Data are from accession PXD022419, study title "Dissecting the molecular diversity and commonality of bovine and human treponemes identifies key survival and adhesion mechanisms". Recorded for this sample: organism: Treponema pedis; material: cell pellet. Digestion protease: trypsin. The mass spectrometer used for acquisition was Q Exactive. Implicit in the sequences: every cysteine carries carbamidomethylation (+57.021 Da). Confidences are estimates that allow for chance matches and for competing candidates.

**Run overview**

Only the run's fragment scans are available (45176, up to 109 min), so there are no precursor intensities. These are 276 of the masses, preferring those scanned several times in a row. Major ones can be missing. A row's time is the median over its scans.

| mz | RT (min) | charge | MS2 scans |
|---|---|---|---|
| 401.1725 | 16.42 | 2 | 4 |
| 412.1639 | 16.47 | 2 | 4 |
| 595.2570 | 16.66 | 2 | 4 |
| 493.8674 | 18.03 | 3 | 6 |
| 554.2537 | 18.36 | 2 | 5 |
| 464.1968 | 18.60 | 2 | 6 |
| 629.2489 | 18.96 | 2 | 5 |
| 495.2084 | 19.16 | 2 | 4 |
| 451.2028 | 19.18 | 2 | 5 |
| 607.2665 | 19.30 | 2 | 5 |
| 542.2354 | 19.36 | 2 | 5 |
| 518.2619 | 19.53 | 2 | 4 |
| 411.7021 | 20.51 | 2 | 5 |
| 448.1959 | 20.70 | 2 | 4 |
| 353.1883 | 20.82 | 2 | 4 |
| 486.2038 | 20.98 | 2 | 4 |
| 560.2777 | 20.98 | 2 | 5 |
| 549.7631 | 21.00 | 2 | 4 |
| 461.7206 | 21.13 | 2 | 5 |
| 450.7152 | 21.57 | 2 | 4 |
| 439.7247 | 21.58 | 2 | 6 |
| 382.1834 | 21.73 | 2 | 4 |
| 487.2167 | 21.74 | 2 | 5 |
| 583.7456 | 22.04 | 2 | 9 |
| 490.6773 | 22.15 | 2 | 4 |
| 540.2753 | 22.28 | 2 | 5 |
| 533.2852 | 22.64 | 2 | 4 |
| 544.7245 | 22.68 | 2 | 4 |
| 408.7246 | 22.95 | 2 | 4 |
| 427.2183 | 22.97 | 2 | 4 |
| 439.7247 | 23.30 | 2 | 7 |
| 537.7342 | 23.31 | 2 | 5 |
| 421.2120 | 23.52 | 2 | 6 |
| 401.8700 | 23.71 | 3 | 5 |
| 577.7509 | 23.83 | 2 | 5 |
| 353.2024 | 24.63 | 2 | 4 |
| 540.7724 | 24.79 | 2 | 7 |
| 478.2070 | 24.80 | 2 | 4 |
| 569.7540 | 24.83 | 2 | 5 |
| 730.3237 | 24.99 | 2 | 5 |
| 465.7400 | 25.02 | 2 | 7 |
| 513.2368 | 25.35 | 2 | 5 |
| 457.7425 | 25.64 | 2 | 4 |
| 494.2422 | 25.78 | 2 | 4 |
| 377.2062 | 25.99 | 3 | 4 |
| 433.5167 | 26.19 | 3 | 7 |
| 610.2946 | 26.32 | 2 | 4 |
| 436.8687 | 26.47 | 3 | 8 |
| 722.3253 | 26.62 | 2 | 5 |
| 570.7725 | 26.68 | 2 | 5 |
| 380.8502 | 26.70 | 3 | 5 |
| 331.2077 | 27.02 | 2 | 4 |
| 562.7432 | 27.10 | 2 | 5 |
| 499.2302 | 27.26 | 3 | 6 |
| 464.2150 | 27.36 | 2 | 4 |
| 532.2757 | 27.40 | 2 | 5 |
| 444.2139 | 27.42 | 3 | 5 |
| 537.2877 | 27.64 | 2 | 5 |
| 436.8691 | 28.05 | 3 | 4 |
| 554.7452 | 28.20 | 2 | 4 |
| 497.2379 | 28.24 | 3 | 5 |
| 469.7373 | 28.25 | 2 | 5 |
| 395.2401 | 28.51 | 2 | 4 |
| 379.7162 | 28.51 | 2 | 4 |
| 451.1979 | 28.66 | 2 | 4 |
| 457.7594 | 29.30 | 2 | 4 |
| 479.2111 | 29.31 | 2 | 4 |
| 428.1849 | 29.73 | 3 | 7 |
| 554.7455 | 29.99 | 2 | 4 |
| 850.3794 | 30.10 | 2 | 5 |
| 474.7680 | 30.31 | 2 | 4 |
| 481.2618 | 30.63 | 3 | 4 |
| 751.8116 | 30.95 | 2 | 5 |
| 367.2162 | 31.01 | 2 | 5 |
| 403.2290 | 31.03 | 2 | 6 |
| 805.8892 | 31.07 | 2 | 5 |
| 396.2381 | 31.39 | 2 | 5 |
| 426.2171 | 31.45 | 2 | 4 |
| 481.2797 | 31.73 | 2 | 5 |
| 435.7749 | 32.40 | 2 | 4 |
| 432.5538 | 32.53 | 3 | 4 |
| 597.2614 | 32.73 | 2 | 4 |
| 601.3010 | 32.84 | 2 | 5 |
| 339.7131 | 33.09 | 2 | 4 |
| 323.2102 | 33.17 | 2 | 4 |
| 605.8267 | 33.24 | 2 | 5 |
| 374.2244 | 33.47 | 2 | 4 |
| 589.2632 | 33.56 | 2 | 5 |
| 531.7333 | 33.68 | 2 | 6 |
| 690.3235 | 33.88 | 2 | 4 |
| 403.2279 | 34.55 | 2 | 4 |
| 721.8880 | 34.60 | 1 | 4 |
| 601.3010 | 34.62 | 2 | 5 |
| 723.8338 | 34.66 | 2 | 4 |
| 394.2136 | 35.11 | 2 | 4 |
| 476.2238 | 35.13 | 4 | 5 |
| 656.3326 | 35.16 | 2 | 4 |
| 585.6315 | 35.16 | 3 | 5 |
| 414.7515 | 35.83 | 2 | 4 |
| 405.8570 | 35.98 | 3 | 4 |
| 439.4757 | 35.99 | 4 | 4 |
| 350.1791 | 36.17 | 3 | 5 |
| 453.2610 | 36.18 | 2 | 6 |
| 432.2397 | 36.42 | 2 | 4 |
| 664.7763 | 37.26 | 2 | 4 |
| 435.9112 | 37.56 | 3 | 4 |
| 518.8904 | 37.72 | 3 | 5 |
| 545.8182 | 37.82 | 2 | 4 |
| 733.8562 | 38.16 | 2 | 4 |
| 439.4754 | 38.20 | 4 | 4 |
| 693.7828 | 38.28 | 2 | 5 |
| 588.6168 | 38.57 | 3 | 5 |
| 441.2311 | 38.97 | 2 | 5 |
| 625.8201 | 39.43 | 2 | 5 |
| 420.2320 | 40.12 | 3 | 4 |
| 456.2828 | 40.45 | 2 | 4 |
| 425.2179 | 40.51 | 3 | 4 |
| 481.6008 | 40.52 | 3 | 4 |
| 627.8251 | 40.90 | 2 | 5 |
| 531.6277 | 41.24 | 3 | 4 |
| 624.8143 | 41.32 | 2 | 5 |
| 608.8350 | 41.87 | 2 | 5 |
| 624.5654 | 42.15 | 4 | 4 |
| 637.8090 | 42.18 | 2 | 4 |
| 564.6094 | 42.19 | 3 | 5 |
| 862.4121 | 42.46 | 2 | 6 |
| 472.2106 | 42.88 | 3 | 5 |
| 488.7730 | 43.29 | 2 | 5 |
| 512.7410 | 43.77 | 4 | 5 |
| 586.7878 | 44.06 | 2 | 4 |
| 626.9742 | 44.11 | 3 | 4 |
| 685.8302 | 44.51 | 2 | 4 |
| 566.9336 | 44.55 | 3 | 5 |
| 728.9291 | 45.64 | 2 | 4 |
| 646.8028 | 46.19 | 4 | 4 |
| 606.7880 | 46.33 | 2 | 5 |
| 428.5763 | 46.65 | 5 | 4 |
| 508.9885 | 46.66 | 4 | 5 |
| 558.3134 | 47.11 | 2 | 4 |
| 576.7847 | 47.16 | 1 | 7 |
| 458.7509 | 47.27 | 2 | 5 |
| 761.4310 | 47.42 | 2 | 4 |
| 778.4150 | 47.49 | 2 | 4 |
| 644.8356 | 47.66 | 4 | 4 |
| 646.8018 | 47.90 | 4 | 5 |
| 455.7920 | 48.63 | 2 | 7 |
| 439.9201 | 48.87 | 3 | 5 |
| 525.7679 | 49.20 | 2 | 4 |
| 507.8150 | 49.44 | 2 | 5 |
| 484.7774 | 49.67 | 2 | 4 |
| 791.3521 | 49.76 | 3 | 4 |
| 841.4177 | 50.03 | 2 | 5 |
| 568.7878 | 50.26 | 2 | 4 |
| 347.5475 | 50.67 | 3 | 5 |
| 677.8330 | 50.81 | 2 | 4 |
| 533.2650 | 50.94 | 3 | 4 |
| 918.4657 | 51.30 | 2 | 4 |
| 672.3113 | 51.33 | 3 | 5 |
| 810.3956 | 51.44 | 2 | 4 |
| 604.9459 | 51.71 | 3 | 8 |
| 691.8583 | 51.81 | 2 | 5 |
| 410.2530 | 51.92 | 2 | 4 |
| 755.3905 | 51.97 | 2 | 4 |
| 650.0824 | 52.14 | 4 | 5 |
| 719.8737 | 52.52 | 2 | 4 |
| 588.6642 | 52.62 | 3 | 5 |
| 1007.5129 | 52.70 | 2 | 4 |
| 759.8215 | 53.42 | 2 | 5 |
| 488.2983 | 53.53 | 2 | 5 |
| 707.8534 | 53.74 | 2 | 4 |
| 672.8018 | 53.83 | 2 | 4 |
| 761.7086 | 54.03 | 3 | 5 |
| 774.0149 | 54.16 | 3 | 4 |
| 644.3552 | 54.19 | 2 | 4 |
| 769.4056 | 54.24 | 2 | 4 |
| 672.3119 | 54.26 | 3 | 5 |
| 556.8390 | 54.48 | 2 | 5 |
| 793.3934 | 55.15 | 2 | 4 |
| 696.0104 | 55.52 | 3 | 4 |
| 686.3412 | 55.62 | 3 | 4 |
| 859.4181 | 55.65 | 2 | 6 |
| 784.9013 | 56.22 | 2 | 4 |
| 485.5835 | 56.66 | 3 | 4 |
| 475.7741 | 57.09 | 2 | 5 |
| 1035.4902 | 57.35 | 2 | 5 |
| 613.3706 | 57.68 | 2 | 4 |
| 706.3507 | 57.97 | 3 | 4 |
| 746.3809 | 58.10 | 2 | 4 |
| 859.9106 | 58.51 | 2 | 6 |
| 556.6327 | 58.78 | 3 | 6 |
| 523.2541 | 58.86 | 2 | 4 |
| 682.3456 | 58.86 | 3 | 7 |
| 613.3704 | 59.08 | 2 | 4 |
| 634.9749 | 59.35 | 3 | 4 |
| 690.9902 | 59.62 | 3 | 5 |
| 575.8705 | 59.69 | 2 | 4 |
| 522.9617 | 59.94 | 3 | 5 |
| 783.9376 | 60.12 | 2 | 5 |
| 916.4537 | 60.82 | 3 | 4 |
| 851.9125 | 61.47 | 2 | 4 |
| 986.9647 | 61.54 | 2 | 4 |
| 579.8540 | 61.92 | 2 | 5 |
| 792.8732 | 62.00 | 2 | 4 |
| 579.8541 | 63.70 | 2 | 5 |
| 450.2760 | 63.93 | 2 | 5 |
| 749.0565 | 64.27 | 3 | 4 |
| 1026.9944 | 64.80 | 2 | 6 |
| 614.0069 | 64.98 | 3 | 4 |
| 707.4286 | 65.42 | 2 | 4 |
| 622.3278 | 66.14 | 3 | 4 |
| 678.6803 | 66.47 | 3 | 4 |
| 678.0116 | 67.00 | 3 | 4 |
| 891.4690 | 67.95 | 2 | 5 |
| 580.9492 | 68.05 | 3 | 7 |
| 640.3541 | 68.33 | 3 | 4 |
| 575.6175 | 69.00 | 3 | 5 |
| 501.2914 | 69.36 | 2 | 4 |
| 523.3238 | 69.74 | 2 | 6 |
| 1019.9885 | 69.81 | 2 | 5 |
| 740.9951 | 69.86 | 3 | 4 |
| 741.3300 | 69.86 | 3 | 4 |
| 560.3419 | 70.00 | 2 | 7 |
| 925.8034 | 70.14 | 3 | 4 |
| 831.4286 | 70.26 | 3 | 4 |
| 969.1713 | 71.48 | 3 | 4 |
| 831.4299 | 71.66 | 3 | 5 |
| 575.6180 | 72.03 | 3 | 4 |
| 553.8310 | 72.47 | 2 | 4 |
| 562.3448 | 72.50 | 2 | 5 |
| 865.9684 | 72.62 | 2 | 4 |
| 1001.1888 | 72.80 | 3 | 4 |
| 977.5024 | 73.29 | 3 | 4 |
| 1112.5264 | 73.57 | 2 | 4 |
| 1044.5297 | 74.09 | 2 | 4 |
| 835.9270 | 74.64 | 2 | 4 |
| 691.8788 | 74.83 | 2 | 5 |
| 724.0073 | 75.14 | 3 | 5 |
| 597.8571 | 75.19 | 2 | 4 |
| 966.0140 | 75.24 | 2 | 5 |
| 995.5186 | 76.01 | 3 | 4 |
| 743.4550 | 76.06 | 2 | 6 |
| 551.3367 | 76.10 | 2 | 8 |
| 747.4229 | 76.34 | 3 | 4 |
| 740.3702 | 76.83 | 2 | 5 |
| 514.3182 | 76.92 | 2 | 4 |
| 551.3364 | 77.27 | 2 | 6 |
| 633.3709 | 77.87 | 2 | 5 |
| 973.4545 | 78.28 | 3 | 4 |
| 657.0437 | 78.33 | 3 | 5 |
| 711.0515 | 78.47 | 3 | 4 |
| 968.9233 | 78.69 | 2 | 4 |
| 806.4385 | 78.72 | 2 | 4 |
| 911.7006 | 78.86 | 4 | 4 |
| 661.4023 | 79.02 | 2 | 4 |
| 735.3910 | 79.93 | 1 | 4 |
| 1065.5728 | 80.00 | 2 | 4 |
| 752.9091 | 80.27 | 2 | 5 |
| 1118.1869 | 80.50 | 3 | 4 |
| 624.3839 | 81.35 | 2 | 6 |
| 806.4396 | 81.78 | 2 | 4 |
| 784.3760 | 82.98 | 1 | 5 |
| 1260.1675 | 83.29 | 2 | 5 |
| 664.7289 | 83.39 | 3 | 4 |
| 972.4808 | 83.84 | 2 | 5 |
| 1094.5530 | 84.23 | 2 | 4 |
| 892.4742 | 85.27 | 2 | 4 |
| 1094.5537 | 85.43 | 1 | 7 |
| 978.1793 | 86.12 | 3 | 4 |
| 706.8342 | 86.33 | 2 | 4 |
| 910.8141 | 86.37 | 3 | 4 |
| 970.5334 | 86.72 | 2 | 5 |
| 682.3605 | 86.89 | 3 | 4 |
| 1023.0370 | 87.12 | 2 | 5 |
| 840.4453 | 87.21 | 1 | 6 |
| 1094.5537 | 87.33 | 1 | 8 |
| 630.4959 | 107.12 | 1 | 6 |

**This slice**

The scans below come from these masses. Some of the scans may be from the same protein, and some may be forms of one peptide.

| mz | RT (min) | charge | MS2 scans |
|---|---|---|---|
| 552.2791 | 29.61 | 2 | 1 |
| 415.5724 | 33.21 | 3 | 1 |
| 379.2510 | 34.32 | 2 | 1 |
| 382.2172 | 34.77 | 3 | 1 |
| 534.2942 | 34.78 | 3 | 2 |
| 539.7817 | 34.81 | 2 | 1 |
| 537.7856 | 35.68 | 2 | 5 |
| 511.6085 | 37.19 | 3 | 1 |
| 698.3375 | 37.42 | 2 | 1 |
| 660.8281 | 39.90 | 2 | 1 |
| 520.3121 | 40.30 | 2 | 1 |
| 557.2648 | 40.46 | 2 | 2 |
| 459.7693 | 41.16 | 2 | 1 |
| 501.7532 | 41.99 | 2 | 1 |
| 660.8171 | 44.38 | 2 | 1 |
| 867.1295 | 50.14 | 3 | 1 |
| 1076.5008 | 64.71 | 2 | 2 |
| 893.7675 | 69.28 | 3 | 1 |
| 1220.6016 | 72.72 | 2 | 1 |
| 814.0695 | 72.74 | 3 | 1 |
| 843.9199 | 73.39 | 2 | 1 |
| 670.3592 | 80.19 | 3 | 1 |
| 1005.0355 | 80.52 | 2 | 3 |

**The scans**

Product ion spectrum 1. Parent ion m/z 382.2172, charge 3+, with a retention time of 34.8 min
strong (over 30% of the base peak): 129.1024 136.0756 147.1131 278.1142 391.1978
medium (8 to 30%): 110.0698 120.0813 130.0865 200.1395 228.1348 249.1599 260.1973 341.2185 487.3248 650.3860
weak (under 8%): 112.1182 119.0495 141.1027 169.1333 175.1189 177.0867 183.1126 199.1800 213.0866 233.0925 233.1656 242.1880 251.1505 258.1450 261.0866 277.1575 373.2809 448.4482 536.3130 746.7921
Sequences that fit: no reliable match

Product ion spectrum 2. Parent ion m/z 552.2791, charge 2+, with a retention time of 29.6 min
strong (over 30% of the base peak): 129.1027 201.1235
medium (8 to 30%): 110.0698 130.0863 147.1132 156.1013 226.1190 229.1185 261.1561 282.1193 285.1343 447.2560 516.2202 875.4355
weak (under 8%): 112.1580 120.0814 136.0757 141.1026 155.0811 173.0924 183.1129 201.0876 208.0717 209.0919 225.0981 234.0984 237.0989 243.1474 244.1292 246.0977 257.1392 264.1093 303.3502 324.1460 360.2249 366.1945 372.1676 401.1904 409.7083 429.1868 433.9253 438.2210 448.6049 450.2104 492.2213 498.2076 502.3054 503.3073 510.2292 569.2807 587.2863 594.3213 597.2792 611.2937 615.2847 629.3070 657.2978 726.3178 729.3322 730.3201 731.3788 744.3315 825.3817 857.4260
Sequences that fit:
* DIGSHFSVNK 99%
From: Tyrosine--tRNA ligase (tyrS, S6A1P5, Treponema pedis)
Peak identities: a2 at 201.1235, y1-H2O at 129.1027, imm H at 110.0698, y1 at 147.1132, y8 at 875.4355, y1-NH3 at 130.0863, y2 at 261.1561, GSH internal at 282.1193, y4 at 447.2560, b2 at 229.1185, HF internal at 285.1343, b7 at 744.3315, y5 at 594.3213, GSHF internal at 429.1868, b7-H2O at 726.3178, y2-NH3 at 244.1292, SHF internal at 372.1676, b5 at 510.2292, b6 at 657.2978, y8++ at 438.2210, a6 at 629.3070, b8-H2O at 825.3817, b5-H2O at 492.2213, y6++ at 366.1945, imm F at 120.0814, y6 at 731.3788, y7-NH3++ at 401.1904, SH internal at 225.0981, y3 at 360.2249, y8-H2O at 857.4260, GSH-H2O internal at 264.1093, y7++ at 409.7083, HF-CO internal at 257.1392

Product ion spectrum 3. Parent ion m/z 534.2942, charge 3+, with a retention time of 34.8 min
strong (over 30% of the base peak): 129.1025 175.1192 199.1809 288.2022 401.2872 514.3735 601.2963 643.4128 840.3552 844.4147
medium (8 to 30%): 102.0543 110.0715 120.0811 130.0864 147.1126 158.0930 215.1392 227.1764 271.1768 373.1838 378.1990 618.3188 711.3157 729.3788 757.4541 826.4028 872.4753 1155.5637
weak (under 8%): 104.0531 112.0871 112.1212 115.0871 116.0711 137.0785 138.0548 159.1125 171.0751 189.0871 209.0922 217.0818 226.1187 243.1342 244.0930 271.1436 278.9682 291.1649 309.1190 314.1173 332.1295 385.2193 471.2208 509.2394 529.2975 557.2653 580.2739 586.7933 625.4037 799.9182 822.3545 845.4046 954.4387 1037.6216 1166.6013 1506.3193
Sequences that fit:
* TDRLDKDNELILR 99%
From: Tyrosine--tRNA ligase (tyrS, S6A1P5, Treponema pedis)
Peak identities: y3 at 401.2872, y4 at 514.3735, y1 at 175.1192, b5 at 601.2963, b7 at 844.4147, y2 at 288.2022, y5 at 643.4128, y6 at 757.4541, b7-H2O at 826.4028, y2-NH3 at 271.1768, imm E at 102.0543, b3 at 373.1838, y1-NH3 at 158.0930, EL-CO internal at 215.1392, b6 at 729.3788, y7 at 872.4753, y5-H2O at 625.4037, b2 at 217.0818, EL internal at 243.1342, b8-NH3++ at 471.2208, NE internal at 244.0930, a2 at 189.0871, DRL internal at 385.2193, imm R-NH3 at 112.0871
Likely also present: LIEMAMSGSK, charge 2, m/z 533.77; its peaks: y1 at 147.1126, b2 at 227.1764, y3 at 291.1649, y4 at 378.1990, y5 at 509.2394, y6 at 580.2739, y7 at 711.3157, y8 at 840.3552

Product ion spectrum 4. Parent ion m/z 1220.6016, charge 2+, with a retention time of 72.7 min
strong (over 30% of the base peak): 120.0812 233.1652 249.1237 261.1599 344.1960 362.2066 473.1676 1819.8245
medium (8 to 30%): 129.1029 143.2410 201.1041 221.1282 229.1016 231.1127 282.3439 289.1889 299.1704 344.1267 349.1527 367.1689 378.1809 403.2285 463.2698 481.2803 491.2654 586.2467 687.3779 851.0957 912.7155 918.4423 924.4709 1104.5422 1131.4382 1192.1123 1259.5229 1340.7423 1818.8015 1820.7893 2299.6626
Sequences that fit:
* LFTFLPMDEIESVCAGNINAAK 90%
From: Tyrosine--tRNA ligase (tyrS, S6A1P5, Treponema pedis)
Peak identities: b3 at 362.2066, b2 at 261.1599, b3-H2O at 344.1960, PMDE internal at 473.1676, imm F at 120.0812, a2 at 233.1652, FT internal at 249.1237, PMD internal at 344.1267, y9 at 918.4423, FT-CO internal at 221.1282, y4 at 403.2285, b4-H2O at 491.2654, PM-CO internal at 201.1041, y7 at 687.3779, y11 at 1104.5422, FT-H2O internal at 231.1127, PM internal at 229.1016, y3 at 289.1889, INA internal at 299.1704, y1-H2O at 129.1029

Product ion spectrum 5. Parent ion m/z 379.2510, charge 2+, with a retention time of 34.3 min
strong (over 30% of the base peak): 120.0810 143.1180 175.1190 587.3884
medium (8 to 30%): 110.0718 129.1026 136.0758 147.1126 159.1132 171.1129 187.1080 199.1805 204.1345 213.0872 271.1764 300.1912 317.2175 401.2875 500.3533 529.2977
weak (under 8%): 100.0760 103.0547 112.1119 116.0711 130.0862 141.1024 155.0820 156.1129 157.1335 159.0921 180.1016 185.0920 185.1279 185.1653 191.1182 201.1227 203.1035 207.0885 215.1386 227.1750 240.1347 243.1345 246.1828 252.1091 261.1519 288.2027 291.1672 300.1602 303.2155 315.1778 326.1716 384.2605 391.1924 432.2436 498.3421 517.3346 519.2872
Sequences that fit: none found

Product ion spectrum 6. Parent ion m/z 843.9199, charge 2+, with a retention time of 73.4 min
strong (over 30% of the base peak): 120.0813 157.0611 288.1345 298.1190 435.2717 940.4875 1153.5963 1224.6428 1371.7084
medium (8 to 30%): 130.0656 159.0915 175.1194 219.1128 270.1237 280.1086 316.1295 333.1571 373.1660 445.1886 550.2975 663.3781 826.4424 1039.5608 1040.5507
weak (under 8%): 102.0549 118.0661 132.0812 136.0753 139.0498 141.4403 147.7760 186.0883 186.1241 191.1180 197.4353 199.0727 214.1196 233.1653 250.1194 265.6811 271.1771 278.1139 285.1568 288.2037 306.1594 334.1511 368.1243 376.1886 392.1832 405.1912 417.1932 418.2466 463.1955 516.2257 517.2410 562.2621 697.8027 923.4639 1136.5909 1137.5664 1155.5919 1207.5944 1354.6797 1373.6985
Sequences that fit:
* EWFANVNYIDFLR 99%
From: Tyrosine--tRNA ligase (tyrS, S6A1P5, Treponema pedis)
Peak identities: imm F at 120.0813, y7 at 940.4875, a2 at 288.1345, y10 at 1224.6428, y3 at 435.2717, y9 at 1153.5963, y11 at 1371.7084, b2-H2O at 298.1190, b2 at 316.1295, y1 at 175.1194, y8 at 1039.5608, b3-H2O at 445.1886, y4 at 550.2975, y6 at 826.4424, imm W at 159.0915, FAN internal at 333.1571, y5 at 663.3781, FA internal at 219.1128, y7-NH3 at 923.4639, y2 at 288.2037, b3 at 463.1955, NY-CO internal at 250.1194, FA-CO internal at 191.1180, imm Y at 136.0753, y10-NH3 at 1207.5944, AN internal at 186.0883, y9-NH3 at 1136.5909, NV internal at 214.1196, NV-CO internal at 186.1241, WFA internal at 405.1912, NY internal at 278.1139, y11-NH3 at 1354.6797, ANV internal at 285.1568, a1 at 102.0549, IDF internal at 376.1886, y2-NH3 at 271.1771, YID internal at 392.1832, y3-NH3 at 418.2466, b4-H2O at 516.2257

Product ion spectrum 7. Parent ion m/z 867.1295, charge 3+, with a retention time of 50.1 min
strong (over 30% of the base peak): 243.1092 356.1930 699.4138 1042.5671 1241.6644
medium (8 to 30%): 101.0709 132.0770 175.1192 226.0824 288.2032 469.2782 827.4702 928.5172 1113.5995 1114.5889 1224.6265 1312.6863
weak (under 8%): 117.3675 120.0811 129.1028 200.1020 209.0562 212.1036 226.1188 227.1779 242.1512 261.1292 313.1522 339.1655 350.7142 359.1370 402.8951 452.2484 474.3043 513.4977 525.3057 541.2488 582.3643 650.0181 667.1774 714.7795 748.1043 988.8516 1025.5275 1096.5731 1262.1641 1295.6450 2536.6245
Sequences that fit: not identified
Part of the spectrum fits: NQILIQSGTAM(+15.99)LAQANTQPQSVIR, charge 3, m/z 866.80; its peaks: y1 at 175.1192, b2 at 243.1092, y2 at 288.2032, b3 at 356.1930, b4 at 469.2782, y4 at 474.3043, b5 at 582.3643, y6 at 699.4138, y7 at 827.4702, y8 at 928.5172, y9 at 1042.5671, y10 at 1113.5995, y11 at 1241.6644

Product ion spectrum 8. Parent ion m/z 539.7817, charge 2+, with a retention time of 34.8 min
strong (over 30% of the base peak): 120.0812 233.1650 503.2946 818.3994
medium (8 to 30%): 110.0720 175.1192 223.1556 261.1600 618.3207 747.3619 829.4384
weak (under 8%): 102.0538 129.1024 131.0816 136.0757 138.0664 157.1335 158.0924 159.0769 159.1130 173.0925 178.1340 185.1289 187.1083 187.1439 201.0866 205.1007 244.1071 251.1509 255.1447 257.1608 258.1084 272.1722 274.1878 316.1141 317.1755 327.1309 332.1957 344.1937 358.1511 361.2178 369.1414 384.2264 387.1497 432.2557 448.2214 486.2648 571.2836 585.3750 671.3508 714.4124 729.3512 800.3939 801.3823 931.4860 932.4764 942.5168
Sequences that fit:
* FLAEDAASVR 99%
From: Tyrosine--tRNA ligase (tyrS, S6A1P5, Treponema pedis)
Peak identities: imm F at 120.0812, y8 at 818.3994, a2 at 233.1650, y5 at 503.2946, y6 at 618.3207, y7 at 747.3619, b2 at 261.1600, y1 at 175.1192, y9 at 931.4860, y4 at 432.2557, AE-CO internal at 173.0925, AED internal at 316.1141, AE internal at 201.0866, y3-NH3 at 344.1937, AS-CO internal at 131.0816, y3 at 361.2178, y7-H2O at 729.3512, AS internal at 159.0769, AEDA internal at 387.1497, LA-CO internal at 157.1335, y1-NH3 at 158.0924, SV internal at 187.1083, y2-NH3 at 257.1608, SV-CO internal at 159.1130, y8-NH3 at 801.3823, imm E at 102.0538, y8-H2O at 800.3939, LA internal at 185.1289, b3 at 332.1957, y2 at 274.1878, DAA internal at 258.1084, y5-NH3 at 486.2648

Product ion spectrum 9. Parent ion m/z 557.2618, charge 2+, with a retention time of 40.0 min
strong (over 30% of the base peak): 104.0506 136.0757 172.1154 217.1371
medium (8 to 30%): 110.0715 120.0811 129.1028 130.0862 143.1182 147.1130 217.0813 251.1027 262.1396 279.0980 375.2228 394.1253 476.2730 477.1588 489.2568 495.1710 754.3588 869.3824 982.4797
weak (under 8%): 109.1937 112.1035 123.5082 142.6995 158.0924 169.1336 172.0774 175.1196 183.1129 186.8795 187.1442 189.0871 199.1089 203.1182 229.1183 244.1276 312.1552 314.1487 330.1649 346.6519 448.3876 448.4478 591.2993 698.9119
Sequences that fit:
* MLDYDTLDK 99%
From: Tyrosine--tRNA ligase (tyrS, S6A1P5, Treponema pedis)
Peak identities: a2 at 217.1371, imm M at 104.0506, imm Y at 136.0757, y1 at 147.1130, DY internal at 279.0980, y1-H2O at 129.1028, y2 at 262.1396, y6 at 754.3588, y7 at 869.3824, DY-CO internal at 251.1027, DT internal at 217.0813, y1-NH3 at 130.0862, DYDT internal at 495.1710, y4 at 476.2730, DYD internal at 394.1253, y8 at 982.4797, y3 at 375.2228, y5 at 591.2993, DT-CO internal at 189.0871, DTL internal at 330.1649, y2-H2O at 244.1276, DTL-H2O internal at 312.1552, LD internal at 229.1183

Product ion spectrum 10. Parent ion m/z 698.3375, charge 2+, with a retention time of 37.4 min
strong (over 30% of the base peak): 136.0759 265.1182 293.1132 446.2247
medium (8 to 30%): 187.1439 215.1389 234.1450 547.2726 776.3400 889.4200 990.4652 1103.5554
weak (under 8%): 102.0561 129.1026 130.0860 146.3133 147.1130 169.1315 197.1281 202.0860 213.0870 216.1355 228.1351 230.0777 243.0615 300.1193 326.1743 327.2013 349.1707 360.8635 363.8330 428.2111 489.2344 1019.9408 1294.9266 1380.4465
Sequences that fit:
* YEITINDTPDSK 99%
From: Lipoprotein (TPE_2712, S6A995, Treponema pedis)
Peak identities: imm Y at 136.0759, a2 at 265.1182, b2 at 293.1132, y4 at 446.2247, y2 at 234.1450, y9 at 990.4652, IT internal at 215.1389, y5 at 547.2726, IT-CO internal at 187.1439, y7 at 776.3400, y8 at 889.4200, y10 at 1103.5554, PDS internal at 300.1193, y3 at 349.1707, y4-H2O at 428.2111, imm E at 102.0561, b4-H2O at 489.2344, y1-H2O at 129.1026, IT-H2O internal at 197.1281, ND internal at 230.0777, y1-NH3 at 130.0860, PD internal at 213.0870, IN internal at 228.1351, y1 at 147.1130, y2-H2O at 216.1355

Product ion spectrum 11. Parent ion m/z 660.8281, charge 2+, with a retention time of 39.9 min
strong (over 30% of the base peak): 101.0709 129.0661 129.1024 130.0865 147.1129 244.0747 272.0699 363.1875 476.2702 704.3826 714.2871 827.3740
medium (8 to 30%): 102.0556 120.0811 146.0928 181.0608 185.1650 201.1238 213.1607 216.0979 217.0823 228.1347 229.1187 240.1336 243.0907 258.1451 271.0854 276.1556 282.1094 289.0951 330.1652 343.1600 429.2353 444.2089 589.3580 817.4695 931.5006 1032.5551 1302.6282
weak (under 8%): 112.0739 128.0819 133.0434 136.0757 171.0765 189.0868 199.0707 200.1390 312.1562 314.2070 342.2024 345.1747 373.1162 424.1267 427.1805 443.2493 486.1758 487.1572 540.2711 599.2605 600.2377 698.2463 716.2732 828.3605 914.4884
Sequences that fit:
* QCTNLDLLSEK 99%
From: Tyrosine--tRNA ligase (tyrS, S6A1P5, Treponema pedis)
Peak identities: y3 at 363.1875, b6-H2O at 714.2871, y1 at 147.1129, y1-H2O at 129.1024, b2-NH3 at 272.0699, y1-NH3 at 130.0865, y6 at 704.3826, a1 at 101.0709, y4 at 476.2702, b7-H2O at 827.3740, y5 at 589.3580, y2-H2O at 258.1451, TN internal at 216.0979, LS internal at 201.1238, SE internal at 217.0823, NL internal at 228.1347, LD internal at 229.1187, imm E at 102.0556, y2 at 276.1556, b2-H2O at 271.0854, y9 at 1032.5551, TNLD internal at 444.2089, y7 at 817.4695, b2 at 289.0951, LSE internal at 330.1652, y8 at 931.5006, NLD internal at 343.1600, DLLS internal at 429.2353, SE-CO internal at 189.0868, b5-H2O at 599.2605, LDL internal at 342.2024, SE-H2O internal at 199.0707, LSE-H2O internal at 312.1562, NL-CO internal at 200.1390, y8-NH3 at 914.4884, b3-NH3 at 373.1162, b5-NH3 at 600.2377, y3-H2O at 345.1747, LLS internal at 314.2070, imm C(cam) at 133.0434, b7-NH3 at 828.3605, b4-H2O at 486.1758, b4-NH3 at 487.1572, LLSE internal at 443.2493

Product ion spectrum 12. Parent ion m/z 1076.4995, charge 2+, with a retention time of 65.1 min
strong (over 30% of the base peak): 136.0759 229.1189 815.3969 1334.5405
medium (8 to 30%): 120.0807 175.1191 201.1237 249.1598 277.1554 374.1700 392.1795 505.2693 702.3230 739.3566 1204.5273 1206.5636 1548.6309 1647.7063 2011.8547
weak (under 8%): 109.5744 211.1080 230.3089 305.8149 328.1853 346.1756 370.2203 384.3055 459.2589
Sequences that fit:
* EVYIVDVSGEMDLYNSYR 90%
From: a variant or close relative of Anti-sigma factor antagonist (HMPREF9195_01937, A0AA87TEG5, Treponema medium)
Peak identities: imm Y at 136.0759, b2 at 229.1189, y6 at 815.3969, b3 at 392.1795, y14 at 1647.7063, y1 at 175.1191, a2 at 201.1237, y5 at 702.3230, YI-CO internal at 249.1598, YI internal at 277.1554, b4 at 505.2693, b3-H2O at 374.1700, b2-H2O at 211.1080, IVD internal at 328.1853

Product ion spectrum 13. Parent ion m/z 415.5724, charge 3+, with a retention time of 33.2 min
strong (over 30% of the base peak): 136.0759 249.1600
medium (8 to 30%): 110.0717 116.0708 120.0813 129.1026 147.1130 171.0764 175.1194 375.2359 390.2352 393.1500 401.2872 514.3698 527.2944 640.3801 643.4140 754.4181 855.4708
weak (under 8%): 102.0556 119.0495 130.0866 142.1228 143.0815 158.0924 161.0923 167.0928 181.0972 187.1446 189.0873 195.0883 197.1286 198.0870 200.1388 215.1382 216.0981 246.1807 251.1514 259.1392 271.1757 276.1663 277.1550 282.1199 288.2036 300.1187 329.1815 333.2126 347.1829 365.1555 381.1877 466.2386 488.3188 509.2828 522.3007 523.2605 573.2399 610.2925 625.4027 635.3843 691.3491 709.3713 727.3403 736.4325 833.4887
Sequences that fit:
* LYITNIHGSVK 99%
From: Anti-sigma factor antagonist (HMPREF9195_01937, A0AA87TEG5, Treponema medium)
Peak identities: imm Y at 136.0759, a2 at 249.1600, b7 at 855.4708, imm H at 110.0717, y5 at 527.2944, y1 at 147.1130, b3 at 390.2352, y6 at 640.3801, y1-H2O at 129.1026, y7 at 754.4181, y1-NH3 at 130.0866, TN internal at 216.0981, b2 at 277.1550, HGS internal at 282.1199, IT-CO internal at 187.1446, HG internal at 195.0883, HG-CO internal at 167.0928, HGSV internal at 381.1877, y5-H2O at 509.2828, b2-H2O at 259.1392, IT internal at 215.1382, TN-H2O internal at 198.0870, y3 at 333.2126, TNIH internal at 466.2386, y2 at 246.1807, ITN internal at 329.1815, IH internal at 251.1514, IT-H2O internal at 197.1286

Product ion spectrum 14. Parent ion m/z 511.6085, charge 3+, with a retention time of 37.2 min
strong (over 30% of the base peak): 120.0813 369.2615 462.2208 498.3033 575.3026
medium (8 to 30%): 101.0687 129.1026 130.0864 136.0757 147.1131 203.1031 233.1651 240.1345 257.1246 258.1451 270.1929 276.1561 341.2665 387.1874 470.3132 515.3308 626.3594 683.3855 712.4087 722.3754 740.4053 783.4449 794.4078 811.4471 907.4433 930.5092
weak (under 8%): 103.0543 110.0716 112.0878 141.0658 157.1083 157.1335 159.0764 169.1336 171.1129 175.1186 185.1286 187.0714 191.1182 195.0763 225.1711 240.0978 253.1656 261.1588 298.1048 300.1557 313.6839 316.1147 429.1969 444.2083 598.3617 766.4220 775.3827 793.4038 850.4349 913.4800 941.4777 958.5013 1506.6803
Sequences that fit:
* RLVEQGGAFIGEEK 99%
From: Tyrosine--tRNA ligase (tyrS, S6A1P5, Treponema pedis)
Peak identities: imm F at 120.0813, y4 at 462.2208, b4 at 498.3033, y5 at 575.3026, b3 at 369.2615, y1-H2O at 129.1026, a8 at 783.4449, y6 at 722.3754, y2-H2O at 258.1451, b7 at 740.4053, b8 at 811.4471, y2 at 276.1561, FI-CO internal at 233.1651, y1 at 147.1131, y3++ at 203.1031, y1-NH3 at 130.0864, b8-NH3 at 794.4078, y9 at 907.4433, a3 at 341.2665, b6 at 683.3855, b2 at 270.1929, a7 at 712.4087, y3-H2O at 387.1874, b5 at 626.3594, GE internal at 187.0714, IGEE internal at 429.1969, IGE internal at 300.1557, GEE internal at 316.1147, GE-CO internal at 159.0764, b2-NH3 at 253.1656, b5++ at 313.6839, b9 at 958.5013, imm R-NH3 at 112.0878, IG internal at 171.1129, FI internal at 261.1588, y7 at 793.4038, y4-H2O at 444.2083, b9-NH3 at 941.4777, y8 at 850.4349, GEE-H2O internal at 298.1048

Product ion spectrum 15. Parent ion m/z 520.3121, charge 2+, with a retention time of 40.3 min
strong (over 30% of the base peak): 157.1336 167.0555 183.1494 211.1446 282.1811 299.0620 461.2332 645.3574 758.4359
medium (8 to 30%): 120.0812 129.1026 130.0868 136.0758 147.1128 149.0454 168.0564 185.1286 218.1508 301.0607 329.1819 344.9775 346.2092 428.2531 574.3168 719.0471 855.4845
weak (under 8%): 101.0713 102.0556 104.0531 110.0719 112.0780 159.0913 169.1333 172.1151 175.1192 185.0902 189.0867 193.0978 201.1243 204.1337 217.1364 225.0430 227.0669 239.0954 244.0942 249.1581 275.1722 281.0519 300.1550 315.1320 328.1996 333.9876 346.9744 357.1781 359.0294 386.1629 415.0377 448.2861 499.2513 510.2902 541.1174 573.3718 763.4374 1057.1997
Sequences that fit:
* ALPLAIDQAK 99%
From: Lipoprotein (TPE_2712, S6A995, Treponema pedis)
Peak identities: LP-CO internal at 183.1494, y6 at 645.3574, a2 at 157.1336, y7 at 758.4359, LP internal at 211.1446, b3 at 282.1811, y4 at 461.2332, y1-H2O at 129.1026, b2 at 185.1286, y1 at 147.1128, y3 at 346.2092, y5 at 574.3168, y1-NH3 at 130.0868, y8 at 855.4845, y3-NH3 at 329.1819, y2 at 218.1508, y8++ at 428.2531, DQA internal at 315.1320, DQ internal at 244.0942, y3-H2O at 328.1996, PLAID internal at 510.2902, AID internal at 300.1550, y2-NH3 at 201.1243, imm Q at 101.0713, b5-H2O at 448.2861, IDQ internal at 357.1781

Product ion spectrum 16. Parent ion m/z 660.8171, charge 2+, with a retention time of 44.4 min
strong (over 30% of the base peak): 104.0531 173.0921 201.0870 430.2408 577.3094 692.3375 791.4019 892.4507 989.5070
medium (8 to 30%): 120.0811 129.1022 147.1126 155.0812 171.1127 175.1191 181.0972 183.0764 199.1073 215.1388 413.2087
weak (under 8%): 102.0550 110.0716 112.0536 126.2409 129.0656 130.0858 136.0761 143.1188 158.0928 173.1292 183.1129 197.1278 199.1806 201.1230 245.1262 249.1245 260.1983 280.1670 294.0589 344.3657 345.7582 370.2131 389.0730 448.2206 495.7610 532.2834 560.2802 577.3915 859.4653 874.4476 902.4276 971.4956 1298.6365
Sequences that fit:
* EAMPTVDFPASR 99%
From: Tyrosine--tRNA ligase (tyrS, S6A1P5, Treponema pedis)
Peak identities: y9 at 989.5070, y5 at 577.3094, b2 at 201.0870, y8 at 892.4507, y7 at 791.4019, y6 at 692.3375, imm M at 104.0531, a2 at 173.0921, y4 at 430.2408, PT-CO internal at 171.1127, PT internal at 199.1073, PT-H2O internal at 181.0972, b2-H2O at 183.0764, imm F at 120.0811, y1 at 175.1191, a1 at 102.0550, y9-H2O at 971.4956, y5-NH3 at 560.2802, y2-NH3 at 245.1262, TV-CO internal at 173.1292, y1-NH3 at 158.0928, y8-H2O at 874.4476, TV-H2O internal at 183.1129, TV internal at 201.1230

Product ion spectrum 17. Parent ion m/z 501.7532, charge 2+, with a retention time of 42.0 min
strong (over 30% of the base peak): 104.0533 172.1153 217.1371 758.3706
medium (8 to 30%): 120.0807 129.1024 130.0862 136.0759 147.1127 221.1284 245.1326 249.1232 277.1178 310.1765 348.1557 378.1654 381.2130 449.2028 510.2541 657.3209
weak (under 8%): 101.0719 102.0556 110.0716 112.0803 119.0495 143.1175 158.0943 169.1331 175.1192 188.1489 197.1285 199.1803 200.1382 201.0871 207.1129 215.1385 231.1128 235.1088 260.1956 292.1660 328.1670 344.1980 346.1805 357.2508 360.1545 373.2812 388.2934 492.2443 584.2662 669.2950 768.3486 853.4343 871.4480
Sequences that fit:
* MLTFEAYK 99%
From: Tyrosine--tRNA ligase (tyrS, S6A1P5, Treponema pedis)
Peak identities: a2 at 217.1371, imm M at 104.0533, y6 at 758.3706, TF internal at 249.1232, TF-CO internal at 221.1284, y2 at 310.1765, y1 at 147.1127, y1-H2O at 129.1024, TFE internal at 378.1654, y3 at 381.2130, imm F at 120.0807, imm Y at 136.0759, y1-NH3 at 130.0862, y4 at 510.2541, TFEA internal at 449.2028, FEA internal at 348.1557, FE internal at 277.1178, b2 at 245.1326, y5 at 657.3209, y4-H2O at 492.2443, y7 at 871.4480, LT-H2O internal at 197.1285, LT internal at 215.1385, EA internal at 201.0871, TFE-H2O internal at 360.1545, y2-H2O at 292.1660, y7-H2O at 853.4343, b3 at 346.1805, imm E at 102.0556, AY-CO internal at 207.1129, b3-H2O at 328.1670, AY internal at 235.1088, TF-H2O internal at 231.1128

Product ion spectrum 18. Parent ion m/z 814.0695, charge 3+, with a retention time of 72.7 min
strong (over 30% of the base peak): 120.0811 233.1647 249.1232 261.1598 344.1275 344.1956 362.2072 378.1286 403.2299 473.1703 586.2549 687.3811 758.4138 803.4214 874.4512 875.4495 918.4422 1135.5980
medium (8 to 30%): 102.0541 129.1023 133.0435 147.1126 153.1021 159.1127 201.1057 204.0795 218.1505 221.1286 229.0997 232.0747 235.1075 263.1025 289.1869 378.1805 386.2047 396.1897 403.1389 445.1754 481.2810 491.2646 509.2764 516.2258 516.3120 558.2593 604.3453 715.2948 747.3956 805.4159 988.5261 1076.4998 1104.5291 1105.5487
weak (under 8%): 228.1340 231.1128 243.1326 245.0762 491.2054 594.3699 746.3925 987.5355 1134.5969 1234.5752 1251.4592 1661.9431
The same neutral mass as scan 4, at another charge and at about the same time. Recurring here: scan 4's b2, b3, y3, y4, y7 and y9.
Sequences that fit:
* LFTFLPMDEIESVCAGNINAAK 99%
From: Tyrosine--tRNA ligase (tyrS, S6A1P5, Treponema pedis)
Peak identities: y9 at 918.4422, imm F at 120.0811, PMDE internal at 473.1703, PMD internal at 344.1275, y7 at 687.3811, a2 at 233.1647, b2 at 261.1598, y8 at 758.4138, b3 at 362.2072, y4 at 403.2299, FT internal at 249.1232, y7++ at 344.1956, PMDEI internal at 586.2549, PMDEIE internal at 715.2948, imm C(cam) at 133.0435, FT-CO internal at 221.1286, y2 at 218.1505, y1 at 147.1126, PM-CO internal at 201.1057, CA-CO internal at 204.0795, imm E at 102.0541, y3 at 289.1869, y5 at 516.3120, y1-H2O at 129.1023, b4-H2O at 491.2646, b5-H2O at 604.3453, FTF-H2O internal at 378.1805, b9-H2O at 1076.4998, CAGN internal at 403.1389, b4 at 509.2764, a4 at 481.2810, CA internal at 232.0747, PM internal at 229.0997, y4-NH3 at 386.2047, FTF internal at 396.1897, NI internal at 228.1340, DE internal at 245.0762, FT-H2O internal at 231.1128, EI internal at 243.1326

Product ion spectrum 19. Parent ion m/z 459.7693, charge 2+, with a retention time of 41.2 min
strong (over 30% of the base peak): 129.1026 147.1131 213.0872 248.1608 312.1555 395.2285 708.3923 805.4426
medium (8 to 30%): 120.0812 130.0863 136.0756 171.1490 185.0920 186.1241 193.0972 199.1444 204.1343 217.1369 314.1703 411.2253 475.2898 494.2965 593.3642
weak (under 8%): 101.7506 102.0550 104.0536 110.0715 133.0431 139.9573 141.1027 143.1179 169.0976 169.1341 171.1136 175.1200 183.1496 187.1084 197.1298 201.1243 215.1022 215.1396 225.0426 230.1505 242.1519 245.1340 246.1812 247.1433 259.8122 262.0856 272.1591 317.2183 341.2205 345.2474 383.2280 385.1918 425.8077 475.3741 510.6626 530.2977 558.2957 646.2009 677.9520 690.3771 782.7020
Sequences that fit:
* IPDVVFTK 99%
From: Uncharacterized protein TP-0789 domain-containing protein (HMPREF9195_02082, A0AA87NL71, Treponema medium)
Peak identities: y7 at 805.4426, y6 at 708.3923, PD internal at 213.0872, PDV internal at 312.1555, y3 at 395.2285, y1-H2O at 129.1026, y1 at 147.1131, y2 at 248.1608, VV-CO internal at 171.1490, imm F at 120.0812, y1-NH3 at 130.0863, y4 at 494.2965, PDVV internal at 411.2253, PD-CO internal at 185.0920, y5 at 593.3642, VV internal at 199.1444, DVV internal at 314.1703, DV internal at 215.1022, PDVVF internal at 558.2957, DV-CO internal at 187.1084, VF internal at 247.1433, y6-H2O at 690.3771, y2-H2O at 230.1505, a2 at 183.1496

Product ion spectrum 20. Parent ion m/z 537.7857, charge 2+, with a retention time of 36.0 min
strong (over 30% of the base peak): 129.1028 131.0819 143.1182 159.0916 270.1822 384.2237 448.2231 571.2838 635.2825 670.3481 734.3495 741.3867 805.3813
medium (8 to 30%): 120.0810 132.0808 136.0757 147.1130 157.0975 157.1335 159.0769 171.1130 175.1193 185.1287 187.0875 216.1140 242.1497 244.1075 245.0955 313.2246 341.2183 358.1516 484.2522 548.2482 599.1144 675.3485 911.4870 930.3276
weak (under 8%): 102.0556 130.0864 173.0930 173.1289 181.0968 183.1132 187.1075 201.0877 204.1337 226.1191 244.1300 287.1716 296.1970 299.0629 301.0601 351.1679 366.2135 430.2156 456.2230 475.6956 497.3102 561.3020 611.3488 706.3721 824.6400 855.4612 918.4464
Sequences that fit: none found

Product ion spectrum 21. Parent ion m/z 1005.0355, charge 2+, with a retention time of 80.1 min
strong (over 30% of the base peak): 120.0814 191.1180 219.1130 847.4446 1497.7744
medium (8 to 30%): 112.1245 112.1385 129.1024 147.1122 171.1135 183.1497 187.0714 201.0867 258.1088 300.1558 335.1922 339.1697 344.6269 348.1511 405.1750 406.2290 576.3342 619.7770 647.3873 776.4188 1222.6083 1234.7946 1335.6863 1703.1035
Sequences that fit:
* FAEGIGVLDLFAEAGLASTK 99%
From: Tyrosine--tRNA ligase (tyrS, S6A1P5, Treponema pedis)
Peak identities: imm F at 120.0814, a2 at 191.1180, b2 at 219.1130, y9 at 847.4446, y12 at 1222.6083, AEG internal at 258.1088, y8 at 776.4188, y3 at 335.1922, y6 at 576.3342, b3 at 348.1511, EGI internal at 300.1558, y1-H2O at 129.1024, AE internal at 201.0867, y4 at 406.2290, EG internal at 187.0714, y1 at 147.1122, GI internal at 171.1135, b4 at 405.1750

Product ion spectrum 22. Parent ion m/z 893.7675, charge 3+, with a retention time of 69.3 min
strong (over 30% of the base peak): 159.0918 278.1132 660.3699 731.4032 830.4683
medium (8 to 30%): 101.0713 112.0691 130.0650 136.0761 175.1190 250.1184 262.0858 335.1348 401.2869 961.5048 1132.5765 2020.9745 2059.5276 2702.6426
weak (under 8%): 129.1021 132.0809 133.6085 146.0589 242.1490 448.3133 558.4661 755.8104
Sequences that fit:
* NYGVTLQIGGDDQWGNMVAGSDLIR 90%
From: Tyrosine--tRNA ligase (tyrS, S6A1P5, Treponema pedis)
Peak identities: y7 at 731.4032, imm W at 159.0918, y6 at 660.3699, y8 at 830.4683, b2 at 278.1132, y11 at 1132.5765, b3 at 335.1348, y1 at 175.1190, y3 at 401.2869, imm Y at 136.0761, a2 at 250.1184, y9 at 961.5048, imm Q at 101.0713, LQ internal at 242.1490

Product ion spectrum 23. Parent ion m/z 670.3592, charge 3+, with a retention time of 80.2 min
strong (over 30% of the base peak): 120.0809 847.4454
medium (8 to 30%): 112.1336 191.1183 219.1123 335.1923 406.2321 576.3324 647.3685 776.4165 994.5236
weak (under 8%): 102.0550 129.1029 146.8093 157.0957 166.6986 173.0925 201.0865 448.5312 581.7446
The same neutral mass as scan 21, in a different charge state and at about the same time. The peaks in common include that scan's b2, y3, y4, y6, y8 and y9.
Sequences that fit:
* FAEGIGVLDLFAEAGLASTK 90%
From: Tyrosine--tRNA ligase (tyrS, S6A1P5, Treponema pedis)
Peak identities: imm F at 120.0809, y9 at 847.4454, y6 at 576.3324, b2 at 219.1123, y8 at 776.4165, y7 at 647.3685, y3 at 335.1923, y4 at 406.2321, y10 at 994.5236, a2 at 191.1183, y1-H2O at 129.1029, AE internal at 201.0865, AE-CO internal at 173.0925, GV internal at 157.0957, imm E at 102.0550

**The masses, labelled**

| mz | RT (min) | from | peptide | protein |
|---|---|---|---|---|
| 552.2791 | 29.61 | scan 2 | DIGSHFSVNK | tyrS |
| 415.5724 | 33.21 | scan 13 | LYITNIHGSVK | Anti-sigma factor antagonist (A0AA87TEG5) |
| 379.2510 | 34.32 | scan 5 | no label | - |
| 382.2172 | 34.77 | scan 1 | no label | - |
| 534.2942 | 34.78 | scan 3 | TDRLDKDNELILR | tyrS |
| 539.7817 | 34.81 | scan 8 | FLAEDAASVR | tyrS |
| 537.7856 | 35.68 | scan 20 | no label | - |
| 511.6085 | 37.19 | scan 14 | RLVEQGGAFIGEEK | tyrS |
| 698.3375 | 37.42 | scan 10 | YEITINDTPDSK | Lipoprotein (S6A995) |
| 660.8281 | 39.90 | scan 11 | QCTNLDLLSEK | tyrS |
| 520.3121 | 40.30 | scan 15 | ALPLAIDQAK | Lipoprotein (S6A995) |
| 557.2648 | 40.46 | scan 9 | MLDYDTLDK | tyrS |
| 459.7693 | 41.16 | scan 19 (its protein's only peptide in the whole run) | IPDVVFTK | Uncharacterized protein TP-0789 domain-containing protein (A0AA87NL71) (rests on one peptide) |
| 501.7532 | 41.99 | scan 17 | MLTFEAYK | tyrS |
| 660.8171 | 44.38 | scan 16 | EAMPTVDFPASR | tyrS |
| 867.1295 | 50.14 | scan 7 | no label | - |
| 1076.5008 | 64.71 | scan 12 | EVYIVDVSGEMDLYNSYR | a variant or close relative of Anti-sigma factor antagonist (A0AA87TEG5) |
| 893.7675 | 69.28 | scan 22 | NYGVTLQIGGDDQWGNMVAGSDLIR | tyrS |
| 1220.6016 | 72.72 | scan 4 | LFTFLPMDEIESVCAGNINAAK | tyrS |
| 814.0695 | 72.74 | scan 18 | LFTFLPMDEIESVCAGNINAAK | tyrS |
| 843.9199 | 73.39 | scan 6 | EWFANVNYIDFLR | tyrS |
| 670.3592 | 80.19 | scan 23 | FAEGIGVLDLFAEAGLASTK | tyrS |
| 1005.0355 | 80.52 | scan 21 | FAEGIGVLDLFAEAGLASTK | tyrS |

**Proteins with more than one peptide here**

- Scans 2, 3, 4, 6, 8, 9, 11, 14, 16, 17, 18, 21, 22 and 23: 12 peptides of Tyrosine--tRNA ligase (tyrS, S6A1P5, Treponema pedis). These scans cover residues 16-26, 89-97, 109-118, 124-154, 182-206, 267-288, 323-354, 359-372 and 382-394 of its 406 residues.
- Scans 10 and 15: 2 peptides of Lipoprotein (TPE_2712, S6A995, Treponema pedis). These scans cover residues 345-354 and 367-378 of its 450 residues.
- Scans 12 and 13: 2 peptides of Anti-sigma factor antagonist (HMPREF9195_01937, A0AA87TEG5, Treponema medium) or of its close relatives.